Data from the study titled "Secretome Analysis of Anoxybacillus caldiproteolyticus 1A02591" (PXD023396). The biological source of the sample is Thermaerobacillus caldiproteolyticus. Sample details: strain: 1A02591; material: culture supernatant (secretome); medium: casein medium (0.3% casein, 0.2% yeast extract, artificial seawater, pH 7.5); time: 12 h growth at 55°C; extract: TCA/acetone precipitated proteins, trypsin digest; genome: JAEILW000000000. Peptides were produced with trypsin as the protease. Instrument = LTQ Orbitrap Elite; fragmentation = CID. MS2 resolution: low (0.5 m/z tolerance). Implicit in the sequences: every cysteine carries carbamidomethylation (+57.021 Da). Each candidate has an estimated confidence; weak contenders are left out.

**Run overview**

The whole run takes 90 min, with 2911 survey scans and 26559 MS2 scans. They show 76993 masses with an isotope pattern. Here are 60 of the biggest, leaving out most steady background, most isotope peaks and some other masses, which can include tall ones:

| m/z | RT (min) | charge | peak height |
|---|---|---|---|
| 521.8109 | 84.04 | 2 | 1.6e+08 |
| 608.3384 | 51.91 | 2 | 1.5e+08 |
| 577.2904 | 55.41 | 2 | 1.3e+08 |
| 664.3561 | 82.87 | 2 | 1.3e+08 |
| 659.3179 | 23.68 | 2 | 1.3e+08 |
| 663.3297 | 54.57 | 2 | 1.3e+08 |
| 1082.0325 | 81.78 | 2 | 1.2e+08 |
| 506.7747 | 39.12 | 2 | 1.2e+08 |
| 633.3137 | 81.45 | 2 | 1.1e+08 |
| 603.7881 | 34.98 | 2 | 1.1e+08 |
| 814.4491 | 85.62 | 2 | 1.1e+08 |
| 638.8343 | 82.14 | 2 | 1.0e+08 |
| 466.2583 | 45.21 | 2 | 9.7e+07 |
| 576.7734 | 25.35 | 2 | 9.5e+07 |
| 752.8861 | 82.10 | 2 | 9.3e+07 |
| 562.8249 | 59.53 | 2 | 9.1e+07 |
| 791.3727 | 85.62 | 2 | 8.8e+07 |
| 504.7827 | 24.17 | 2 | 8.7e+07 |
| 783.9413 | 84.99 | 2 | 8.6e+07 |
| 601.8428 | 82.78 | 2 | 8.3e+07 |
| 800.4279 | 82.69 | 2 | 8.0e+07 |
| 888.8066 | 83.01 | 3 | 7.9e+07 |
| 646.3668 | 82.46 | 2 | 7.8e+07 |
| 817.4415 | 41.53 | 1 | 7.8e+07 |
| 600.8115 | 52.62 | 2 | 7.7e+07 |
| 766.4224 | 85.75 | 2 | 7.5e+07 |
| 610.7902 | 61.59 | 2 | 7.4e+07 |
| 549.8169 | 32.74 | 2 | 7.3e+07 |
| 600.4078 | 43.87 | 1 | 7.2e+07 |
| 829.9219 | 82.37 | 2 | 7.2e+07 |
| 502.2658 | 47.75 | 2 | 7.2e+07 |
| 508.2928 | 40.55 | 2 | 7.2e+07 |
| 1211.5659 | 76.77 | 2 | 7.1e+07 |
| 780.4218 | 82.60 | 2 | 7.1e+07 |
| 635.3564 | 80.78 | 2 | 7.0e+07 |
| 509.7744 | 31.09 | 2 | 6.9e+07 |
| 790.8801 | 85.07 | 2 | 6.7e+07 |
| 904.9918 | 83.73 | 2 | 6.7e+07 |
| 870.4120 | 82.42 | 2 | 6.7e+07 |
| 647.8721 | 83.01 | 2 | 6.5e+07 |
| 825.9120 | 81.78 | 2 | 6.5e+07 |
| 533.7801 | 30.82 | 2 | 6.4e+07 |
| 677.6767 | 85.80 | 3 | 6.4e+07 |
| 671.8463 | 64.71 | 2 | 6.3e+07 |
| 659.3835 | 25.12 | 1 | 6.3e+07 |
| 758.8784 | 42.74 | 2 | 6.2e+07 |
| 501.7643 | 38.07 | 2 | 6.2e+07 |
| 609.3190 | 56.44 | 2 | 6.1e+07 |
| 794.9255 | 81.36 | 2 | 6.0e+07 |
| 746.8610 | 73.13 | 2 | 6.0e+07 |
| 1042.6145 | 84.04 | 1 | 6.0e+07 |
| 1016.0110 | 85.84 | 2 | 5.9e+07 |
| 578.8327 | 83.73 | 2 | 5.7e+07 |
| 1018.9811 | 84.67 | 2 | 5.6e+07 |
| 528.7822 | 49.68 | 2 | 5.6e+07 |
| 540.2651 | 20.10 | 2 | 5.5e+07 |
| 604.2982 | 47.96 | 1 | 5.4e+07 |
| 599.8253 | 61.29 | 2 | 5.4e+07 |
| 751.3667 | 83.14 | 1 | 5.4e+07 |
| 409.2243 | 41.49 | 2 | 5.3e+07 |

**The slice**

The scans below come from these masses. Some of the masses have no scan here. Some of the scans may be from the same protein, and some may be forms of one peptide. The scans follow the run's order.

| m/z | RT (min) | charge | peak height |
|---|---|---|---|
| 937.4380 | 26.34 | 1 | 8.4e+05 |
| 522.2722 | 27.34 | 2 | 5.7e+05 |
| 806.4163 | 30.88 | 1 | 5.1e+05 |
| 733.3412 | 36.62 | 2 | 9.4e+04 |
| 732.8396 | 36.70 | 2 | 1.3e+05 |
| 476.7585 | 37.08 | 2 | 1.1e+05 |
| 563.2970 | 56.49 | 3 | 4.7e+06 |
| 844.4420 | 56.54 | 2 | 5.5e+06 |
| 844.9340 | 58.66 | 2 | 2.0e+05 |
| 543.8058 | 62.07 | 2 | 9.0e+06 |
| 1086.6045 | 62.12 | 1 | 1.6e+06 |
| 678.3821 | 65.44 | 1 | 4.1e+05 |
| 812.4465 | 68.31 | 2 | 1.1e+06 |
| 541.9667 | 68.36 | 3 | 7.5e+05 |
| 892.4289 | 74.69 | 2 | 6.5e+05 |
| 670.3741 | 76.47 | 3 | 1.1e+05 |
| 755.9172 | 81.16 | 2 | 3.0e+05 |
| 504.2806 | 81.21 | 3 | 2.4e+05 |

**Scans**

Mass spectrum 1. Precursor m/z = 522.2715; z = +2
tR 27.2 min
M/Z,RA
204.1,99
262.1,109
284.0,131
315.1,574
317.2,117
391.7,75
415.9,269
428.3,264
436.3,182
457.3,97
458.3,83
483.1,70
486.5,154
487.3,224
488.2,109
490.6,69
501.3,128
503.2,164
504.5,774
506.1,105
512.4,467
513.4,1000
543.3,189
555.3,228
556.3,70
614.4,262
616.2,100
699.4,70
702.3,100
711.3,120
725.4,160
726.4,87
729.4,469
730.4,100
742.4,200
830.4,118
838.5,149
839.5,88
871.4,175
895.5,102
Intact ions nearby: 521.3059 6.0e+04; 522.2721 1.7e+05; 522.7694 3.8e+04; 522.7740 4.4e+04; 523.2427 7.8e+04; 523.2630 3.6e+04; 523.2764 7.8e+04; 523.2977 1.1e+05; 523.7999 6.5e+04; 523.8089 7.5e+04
Matches: {"ATEQADIPAK": "99%"}
Source protein: Simple sugar transport system substrate-binding protein (HNR31_001034, A0A7V9Z579, Thermaerobacillus caldiproteolyticus)
Fragment assignments:
y3 +PAK: 315.1
y4 +I: 428.3
y5 +D: 543.3
y6 +A: 614.4
y7 +Q: 742.4
y8 +E: 871.4
y8++: 436.3
b5: 501.3
b6 +D: 616.2
b7 +I: 729.4
y7-NH3: 725.4
b3-H2O: 284.0
b5-H2O: 483.1
b7-H2O: 711.3
prec-H2O++: 513.4
y7-NH3 M+1: 726.4
b7 M+1: 730.4

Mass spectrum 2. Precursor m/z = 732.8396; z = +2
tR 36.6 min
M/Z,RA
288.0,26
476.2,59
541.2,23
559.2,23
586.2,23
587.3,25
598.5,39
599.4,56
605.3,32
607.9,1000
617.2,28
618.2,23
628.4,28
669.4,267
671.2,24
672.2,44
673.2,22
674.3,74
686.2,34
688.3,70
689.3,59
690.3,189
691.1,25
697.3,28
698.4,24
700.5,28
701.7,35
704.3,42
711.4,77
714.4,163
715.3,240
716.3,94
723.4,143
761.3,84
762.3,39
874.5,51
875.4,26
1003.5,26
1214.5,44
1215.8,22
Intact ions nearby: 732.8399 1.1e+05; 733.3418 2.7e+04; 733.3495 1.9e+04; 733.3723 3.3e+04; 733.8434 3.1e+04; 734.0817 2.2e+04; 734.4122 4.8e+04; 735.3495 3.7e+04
Matches: {"SYPNELSGGEQQR": "99%"}
Source protein: Cell division ATP-binding protein FtsE (ftsE, A0A7W0C0S6, Thermaerobacillus caldiproteolyticus)
Fragment assignments:
y5: 617.2
y6 +G: 674.3
y7 +S: 761.3
y8 +L: 874.5
y9 +E: 1003.5
y10++ +N: 559.2
y11 +P: 1214.5
y11++: 607.9
b6: 704.3
b6-H2O: 686.2
y7 M+1: 762.3
y8 M+1: 875.4

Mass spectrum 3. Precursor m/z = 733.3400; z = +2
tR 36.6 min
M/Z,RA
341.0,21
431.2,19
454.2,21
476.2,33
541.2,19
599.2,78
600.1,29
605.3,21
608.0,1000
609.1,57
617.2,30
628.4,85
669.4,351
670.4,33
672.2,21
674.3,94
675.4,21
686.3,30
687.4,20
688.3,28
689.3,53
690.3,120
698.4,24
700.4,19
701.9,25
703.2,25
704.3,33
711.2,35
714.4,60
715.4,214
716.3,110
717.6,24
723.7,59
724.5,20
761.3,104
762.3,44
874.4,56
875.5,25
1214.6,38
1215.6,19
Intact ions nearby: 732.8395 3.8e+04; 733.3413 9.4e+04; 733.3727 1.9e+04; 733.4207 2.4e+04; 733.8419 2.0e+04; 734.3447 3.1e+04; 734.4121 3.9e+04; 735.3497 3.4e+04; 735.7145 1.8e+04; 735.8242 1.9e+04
Matches: {"SYPNELSGGEQQR as its M+1 isotope": "99%"}
Source protein: Cell division ATP-binding protein FtsE (ftsE, A0A7W0C0S6, Thermaerobacillus caldiproteolyticus)
Fragment assignments:
y3 +QQR: 431.2
y5 +GE: 617.2
y6 +G: 674.3
y7 +S: 761.3
y8 +L: 874.4
y11 +PNE: 1214.6
y11++: 608.0
y12++ +Y: 689.3
b6: 704.3
b6-H2O: 686.3
y6 M+1: 675.4
y7 M+1: 762.3
y8 M+1: 875.5
y11 M+1: 1215.6

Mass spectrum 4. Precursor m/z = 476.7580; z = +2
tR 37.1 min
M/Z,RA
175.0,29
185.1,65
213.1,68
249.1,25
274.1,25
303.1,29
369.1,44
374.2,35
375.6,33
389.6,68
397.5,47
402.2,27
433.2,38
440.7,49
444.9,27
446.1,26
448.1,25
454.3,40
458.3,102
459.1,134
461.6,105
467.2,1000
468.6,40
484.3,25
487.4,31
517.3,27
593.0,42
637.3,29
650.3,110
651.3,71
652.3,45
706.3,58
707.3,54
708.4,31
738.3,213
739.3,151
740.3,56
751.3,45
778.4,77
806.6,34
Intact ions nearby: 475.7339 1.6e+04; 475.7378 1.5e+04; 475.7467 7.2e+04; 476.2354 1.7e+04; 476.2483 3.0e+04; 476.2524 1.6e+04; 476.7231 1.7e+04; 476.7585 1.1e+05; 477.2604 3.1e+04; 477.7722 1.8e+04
Matches: {"SSQYIAGVK": "90%"}
Source protein: Simple sugar transport system substrate-binding protein (HNR31_001034, A0A7V9Z579, Thermaerobacillus caldiproteolyticus)
Fragment assignments:
y4: 374.2
y5 +I: 487.4
b2 +SS: 175.0
b7: 707.3
b4-H2O: 448.1
y6 or b6: 650.3
b7 M+1: 708.4

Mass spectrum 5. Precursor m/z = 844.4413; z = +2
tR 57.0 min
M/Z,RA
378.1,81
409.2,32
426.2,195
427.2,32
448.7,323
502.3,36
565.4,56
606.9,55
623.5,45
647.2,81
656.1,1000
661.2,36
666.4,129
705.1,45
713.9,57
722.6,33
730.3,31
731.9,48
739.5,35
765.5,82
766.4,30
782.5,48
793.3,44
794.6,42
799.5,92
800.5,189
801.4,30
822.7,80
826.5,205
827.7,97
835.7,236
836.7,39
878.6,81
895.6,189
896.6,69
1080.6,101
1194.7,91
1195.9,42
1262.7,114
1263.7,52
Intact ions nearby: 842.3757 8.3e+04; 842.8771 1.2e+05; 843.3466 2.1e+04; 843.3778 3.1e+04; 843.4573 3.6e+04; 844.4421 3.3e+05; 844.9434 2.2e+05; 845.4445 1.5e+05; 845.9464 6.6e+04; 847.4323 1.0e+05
Matches: {"VYDVNSDLVTRPGPR": "90%"}
Source protein: Iron complex transport system substrate-binding protein (HNR31_000026, A0A7V9Z3A2, Thermaerobacillus caldiproteolyticus)
Fragment assignments:
y4: 426.2
y7 +VTR: 782.5
y8 +L: 895.6
y8++: 448.7
y12++: 656.1
b3 +VYD: 378.1
b7: 793.3
b11: 1262.7
y4-NH3: 409.2
y5-NH3: 565.4
y6-NH3: 666.4
y7-NH3: 765.5
y8-NH3: 878.6
y10-NH3: 1080.6
y11-NH3: 1194.7
y12-H2O++: 647.2
b6-NH3: 661.2
prec-H2O++: 835.7
y4 M+1: 427.2
y7-NH3 M+1: 766.4
y8 M+1: 896.6
b11 M+1: 1263.7

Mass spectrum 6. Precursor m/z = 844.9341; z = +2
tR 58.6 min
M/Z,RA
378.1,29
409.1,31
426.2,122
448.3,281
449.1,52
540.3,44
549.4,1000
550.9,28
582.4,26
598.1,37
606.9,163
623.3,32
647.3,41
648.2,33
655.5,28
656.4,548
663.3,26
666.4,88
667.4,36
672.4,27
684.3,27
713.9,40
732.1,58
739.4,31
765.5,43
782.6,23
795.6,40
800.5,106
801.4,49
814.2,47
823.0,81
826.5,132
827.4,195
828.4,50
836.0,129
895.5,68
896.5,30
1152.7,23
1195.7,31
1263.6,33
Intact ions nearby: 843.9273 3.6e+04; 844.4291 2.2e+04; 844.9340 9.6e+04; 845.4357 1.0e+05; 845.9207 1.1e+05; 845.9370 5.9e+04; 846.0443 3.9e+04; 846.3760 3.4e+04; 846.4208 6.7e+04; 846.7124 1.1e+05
Compared with scan 5, this peptide measures about 0.99 Da heavier. Shared peaks include that scan's b3, y4, y7, y8, y8++ and y12++.
Matches: {"VYDVN[+0.9840]SDLVTRPGPR": "98%"}
Source protein: Iron complex transport system substrate-binding protein (HNR31_000026, A0A7V9Z3A2, Thermaerobacillus caldiproteolyticus)
Fragment assignments:
y4: 426.2
y5 +R: 582.4
y7 +VT: 782.6
y8 +L: 895.5
y8++: 448.3
y10++ +SD: 549.4
y11++ +N[+0.9840]: 606.9
y12++ +V: 656.4
y13++ +D: 713.9
y14++ +Y: 795.6
b3 +VYD: 378.1
b11: 1263.6
y6-NH3: 666.4
y7-NH3: 765.5
y11-NH3: 1195.7
prec-H2O++: 836.0
y6-NH3 M+1: 667.4
y8 M+1: 896.5

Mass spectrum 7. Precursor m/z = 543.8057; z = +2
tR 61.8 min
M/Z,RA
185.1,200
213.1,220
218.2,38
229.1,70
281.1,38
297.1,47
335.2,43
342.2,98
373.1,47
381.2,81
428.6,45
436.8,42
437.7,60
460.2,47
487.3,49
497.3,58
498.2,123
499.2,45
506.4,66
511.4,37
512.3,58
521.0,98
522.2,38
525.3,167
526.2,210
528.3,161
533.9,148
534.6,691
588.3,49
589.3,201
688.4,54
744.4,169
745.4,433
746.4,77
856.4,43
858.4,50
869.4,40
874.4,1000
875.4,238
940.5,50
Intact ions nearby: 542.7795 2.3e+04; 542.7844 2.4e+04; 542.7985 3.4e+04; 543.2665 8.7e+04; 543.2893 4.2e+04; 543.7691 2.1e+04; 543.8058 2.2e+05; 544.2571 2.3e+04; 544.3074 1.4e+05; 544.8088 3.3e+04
Matches: {"LVEGVEELAK": "99%"}
Source protein: Iron complex transport system substrate-binding protein (HNR31_000026, A0A7V9Z3A2, Thermaerobacillus caldiproteolyticus)
Fragment assignments:
y2 +AK: 218.2
y4 +EL: 460.2
y5 +E: 589.3
y6 +V: 688.4
y7 +G: 745.4
y7++: 373.1
y8 +E: 874.4
y8++: 437.7
y9++ +V: 487.3
b2 +LV: 213.1
b3 +E: 342.2
b5 +GV: 498.2
b8 +EEL: 869.4
b9 +A: 940.5
y8-H2O: 856.4
b4-H2O: 381.2
a2: 185.1
prec-H2O++: 534.6
b5 M+1: 499.2
y7 M+1: 746.4
y8 M+1: 875.4

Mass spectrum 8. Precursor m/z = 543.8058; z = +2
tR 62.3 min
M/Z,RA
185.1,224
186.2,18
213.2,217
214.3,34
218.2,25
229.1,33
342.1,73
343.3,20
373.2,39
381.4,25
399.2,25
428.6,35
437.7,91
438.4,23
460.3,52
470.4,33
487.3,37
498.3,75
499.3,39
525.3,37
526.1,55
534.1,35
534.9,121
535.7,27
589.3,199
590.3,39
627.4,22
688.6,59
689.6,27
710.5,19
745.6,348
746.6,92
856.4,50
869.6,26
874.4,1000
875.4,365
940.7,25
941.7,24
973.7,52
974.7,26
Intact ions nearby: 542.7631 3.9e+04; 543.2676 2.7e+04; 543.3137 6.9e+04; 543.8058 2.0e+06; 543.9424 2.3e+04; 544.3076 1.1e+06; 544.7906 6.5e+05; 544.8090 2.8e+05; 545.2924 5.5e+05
The same precursor as scan 7. Shared peaks include scan 7's y2, y4, y5, y6, y7, y8, y8++ and y9++.
Matches: {"LVEGVEELAK": "99%"}
Source protein: Iron complex transport system substrate-binding protein (HNR31_000026, A0A7V9Z3A2, Thermaerobacillus caldiproteolyticus)
Fragment assignments:
y2 +AK: 218.2
y4 +EL: 460.3
y5 +E: 589.3
y6 +V: 688.6
y7 +G: 745.6
y8 +E: 874.4
y8++: 437.7
y9 +V: 973.7
y9++: 487.3
b2 +LV: 213.2
b3 +E: 342.1
b4 +G: 399.2
b5 +V: 498.3
b6 +E: 627.4
b8 +EL: 869.6
b9 +A: 940.7
y8-H2O: 856.4
b4-H2O: 381.4
a2: 185.1
a5: 470.4
prec-H2O++: 534.9
y5 M+1: 590.3
y6 M+1: 689.6
y7 M+1: 746.6
y8 M+1: 875.4
y9 M+1: 974.7

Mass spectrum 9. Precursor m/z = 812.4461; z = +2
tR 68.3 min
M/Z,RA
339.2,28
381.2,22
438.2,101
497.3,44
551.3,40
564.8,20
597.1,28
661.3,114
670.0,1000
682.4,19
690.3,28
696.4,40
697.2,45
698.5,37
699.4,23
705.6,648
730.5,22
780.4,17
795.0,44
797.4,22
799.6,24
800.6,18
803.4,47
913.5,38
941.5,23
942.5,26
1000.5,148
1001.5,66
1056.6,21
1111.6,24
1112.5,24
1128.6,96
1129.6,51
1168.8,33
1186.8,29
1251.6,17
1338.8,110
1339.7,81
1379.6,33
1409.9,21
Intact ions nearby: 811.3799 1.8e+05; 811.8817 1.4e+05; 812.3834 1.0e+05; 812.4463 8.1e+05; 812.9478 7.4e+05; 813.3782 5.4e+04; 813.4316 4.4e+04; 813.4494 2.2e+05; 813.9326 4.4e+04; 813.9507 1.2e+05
Matches: {"TIAPIQSNTFIGPHK": "99%"}
Source protein: Quercetin dioxygenase-like cupin family protein (HNR31_002239, A0A7W0BY92, Thermaerobacillus caldiproteolyticus)
Fragment assignments:
y3 +PHK: 381.2
y4 +G: 438.2
y5 +I: 551.3
y6 +F: 698.5
y7 +T: 799.6
y8 +N: 913.5
y9 +S: 1000.5
y10 +Q: 1128.6
y10++: 564.8
y12 +PI: 1338.8
y12++: 670.0
y13 +A: 1409.9
y13++: 705.6
b11: 1186.8
y10-NH3: 1111.6
y13-H2O++: 696.4
b10-NH3: 1056.6
a8: 797.4
y12-H2O++ or y12-NH3++: 661.3
prec-H2O++: 803.4
y9 M+1: 1001.5
y10 M+1: 1129.6
y12 M+1: 1339.7

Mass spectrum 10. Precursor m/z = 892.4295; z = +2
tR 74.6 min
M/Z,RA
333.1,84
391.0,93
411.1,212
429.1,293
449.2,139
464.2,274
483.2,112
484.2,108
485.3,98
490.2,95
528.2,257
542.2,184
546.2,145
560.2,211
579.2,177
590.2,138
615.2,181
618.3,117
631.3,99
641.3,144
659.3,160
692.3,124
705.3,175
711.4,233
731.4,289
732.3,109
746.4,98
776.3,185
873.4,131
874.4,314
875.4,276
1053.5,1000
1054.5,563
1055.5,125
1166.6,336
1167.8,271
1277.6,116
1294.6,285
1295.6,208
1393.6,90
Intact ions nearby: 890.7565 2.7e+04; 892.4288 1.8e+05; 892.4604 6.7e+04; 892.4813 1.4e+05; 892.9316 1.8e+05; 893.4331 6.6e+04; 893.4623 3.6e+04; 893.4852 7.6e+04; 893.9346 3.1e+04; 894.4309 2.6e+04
Matches: {"FGGEVQIYNADNDLTK": "90%"}
Source protein: Simple sugar transport system substrate-binding protein (HNR31_001034, A0A7V9Z579, Thermaerobacillus caldiproteolyticus)
Fragment assignments:
y5: 590.2
y6 +D: 705.3
y7 +A: 776.3
y9 +YN: 1053.5
y10 +I: 1166.6
y11 +Q: 1294.6
y12 +V: 1393.6
b4: 391.0
b5 +V: 490.2
b6 +Q: 618.3
b7 +I: 731.4
y8-NH3: 873.4
y11-NH3: 1277.6
b7 M+1: 732.3
y9 M+1: 1054.5
y10 M+1: 1167.8
y11 M+1: 1295.6

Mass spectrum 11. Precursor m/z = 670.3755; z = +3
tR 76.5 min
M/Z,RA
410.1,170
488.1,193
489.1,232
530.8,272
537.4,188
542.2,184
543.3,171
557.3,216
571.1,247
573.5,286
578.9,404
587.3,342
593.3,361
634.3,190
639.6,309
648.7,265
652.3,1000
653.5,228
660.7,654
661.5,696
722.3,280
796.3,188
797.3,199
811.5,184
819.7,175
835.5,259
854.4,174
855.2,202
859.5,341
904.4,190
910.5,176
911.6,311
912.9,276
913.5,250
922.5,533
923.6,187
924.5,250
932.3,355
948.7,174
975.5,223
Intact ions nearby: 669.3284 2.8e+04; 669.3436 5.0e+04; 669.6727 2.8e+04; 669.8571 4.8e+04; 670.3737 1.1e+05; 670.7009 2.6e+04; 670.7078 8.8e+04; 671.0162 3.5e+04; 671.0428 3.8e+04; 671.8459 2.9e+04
Matches: {"IAGEKTPNIYSLEPHLVK": "95%"}
Source protein: Simple sugar transport system substrate-binding protein (HNR31_001034, A0A7V9Z579, Thermaerobacillus caldiproteolyticus)
Fragment assignments:
y5: 593.3
y6 +E: 722.3
y7 +L: 835.5
y8 +S: 922.5
y16++: 912.9
y17++ +A: 948.7
b8: 811.5
b9 +I: 924.5
b17++: 932.3
b11-H2O++: 578.9
y8 M+1: 923.6

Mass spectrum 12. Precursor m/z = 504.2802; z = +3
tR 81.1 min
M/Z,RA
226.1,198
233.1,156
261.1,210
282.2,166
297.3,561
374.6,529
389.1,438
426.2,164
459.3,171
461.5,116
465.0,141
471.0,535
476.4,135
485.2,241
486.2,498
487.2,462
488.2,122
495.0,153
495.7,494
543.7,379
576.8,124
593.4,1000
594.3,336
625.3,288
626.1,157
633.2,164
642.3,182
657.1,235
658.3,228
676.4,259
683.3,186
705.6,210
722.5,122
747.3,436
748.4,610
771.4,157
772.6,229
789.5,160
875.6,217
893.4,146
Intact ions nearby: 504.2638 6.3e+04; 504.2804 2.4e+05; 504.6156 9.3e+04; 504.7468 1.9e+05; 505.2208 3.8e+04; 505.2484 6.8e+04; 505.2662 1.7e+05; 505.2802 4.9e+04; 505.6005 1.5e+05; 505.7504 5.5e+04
Relative to scan 11, the neutral mass is about 498.29 Da lighter. Shared peaks include that scan's y5 and y6. Moved by the same mass, divided by the ion's charge: scan 11's b9 to 426.2 (b4 here), b17++ to 683.3 (b12++ here).
Matches: {"TPNIYSLEPHLVK": "99%"}
Source protein: Simple sugar transport system substrate-binding protein (HNR31_001034, A0A7V9Z579, Thermaerobacillus caldiproteolyticus)
Fragment assignments:
y5: 593.4
y5++: 297.3
y6 +E: 722.5
y9++ +YSL: 543.7
y11++ +NI: 657.1
y12++ +P: 705.6
y12+++: 471.0
b4: 426.2
b6 +YS: 676.4
b7 +L: 789.5
b10++ +EPH: 576.8
b12++ +LV: 683.3
b7-H2O: 771.4
y5 M+1: 594.3

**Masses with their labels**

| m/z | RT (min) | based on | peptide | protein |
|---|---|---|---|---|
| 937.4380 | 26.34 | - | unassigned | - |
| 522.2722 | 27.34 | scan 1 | ATEQADIPAK | Simple sugar transport system substrate-binding protein (A0A7V9Z579) |
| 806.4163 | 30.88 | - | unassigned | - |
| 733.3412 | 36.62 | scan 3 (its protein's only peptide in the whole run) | SYPNELSGGEQQR as its M+1 isotope | ftsE (rests on one peptide) |
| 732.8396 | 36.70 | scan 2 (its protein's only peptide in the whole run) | SYPNELSGGEQQR | ftsE (rests on one peptide) |
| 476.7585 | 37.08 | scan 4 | SSQYIAGVK | Simple sugar transport system substrate-binding protein (A0A7V9Z579) |
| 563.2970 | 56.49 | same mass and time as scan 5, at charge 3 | VYDVNSDLVTRPGPR | Iron complex transport system substrate-binding protein (A0A7V9Z3A2) |
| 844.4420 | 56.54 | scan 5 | VYDVNSDLVTRPGPR | Iron complex transport system substrate-binding protein (A0A7V9Z3A2) |
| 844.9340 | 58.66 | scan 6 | VYDVN[+0.9840]SDLVTRPGPR | Iron complex transport system substrate-binding protein (A0A7V9Z3A2) |
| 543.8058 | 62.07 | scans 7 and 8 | LVEGVEELAK | Iron complex transport system substrate-binding protein (A0A7V9Z3A2) |
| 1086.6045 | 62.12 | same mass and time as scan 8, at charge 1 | LVEGVEELAK | Iron complex transport system substrate-binding protein (A0A7V9Z3A2) |
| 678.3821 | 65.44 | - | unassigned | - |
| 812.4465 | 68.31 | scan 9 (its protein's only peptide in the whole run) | TIAPIQSNTFIGPHK | Quercetin dioxygenase-like cupin family protein (A0A7W0BY92) (rests on one peptide) |
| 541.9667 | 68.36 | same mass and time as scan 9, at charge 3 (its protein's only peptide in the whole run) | TIAPIQSNTFIGPHK | Quercetin dioxygenase-like cupin family protein (A0A7W0BY92) (rests on one peptide) |
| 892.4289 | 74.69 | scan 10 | FGGEVQIYNADNDLTK | Simple sugar transport system substrate-binding protein (A0A7V9Z579) |
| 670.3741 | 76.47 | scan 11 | IAGEKTPNIYSLEPHLVK | Simple sugar transport system substrate-binding protein (A0A7V9Z579) |
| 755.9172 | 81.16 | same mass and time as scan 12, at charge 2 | TPNIYSLEPHLVK | Simple sugar transport system substrate-binding protein (A0A7V9Z579) |
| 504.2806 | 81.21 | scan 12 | TPNIYSLEPHLVK | Simple sugar transport system substrate-binding protein (A0A7V9Z579) |

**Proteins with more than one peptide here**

- Scans 1, 4, 10, 11 and 12: 5 peptides of Simple sugar transport system substrate-binding protein (HNR31_001034, A0A7V9Z579, Thermaerobacillus caldiproteolyticus). These scans cover residues 48-57, 76-84, 90-105 and 318-335 of its 377 residues.
- Scans 5, 6, 7 and 8: 2 peptides of Iron complex transport system substrate-binding protein (HNR31_000026, A0A7V9Z3A2, Thermaerobacillus caldiproteolyticus). These scans cover residues 292-316 of its 324 residues.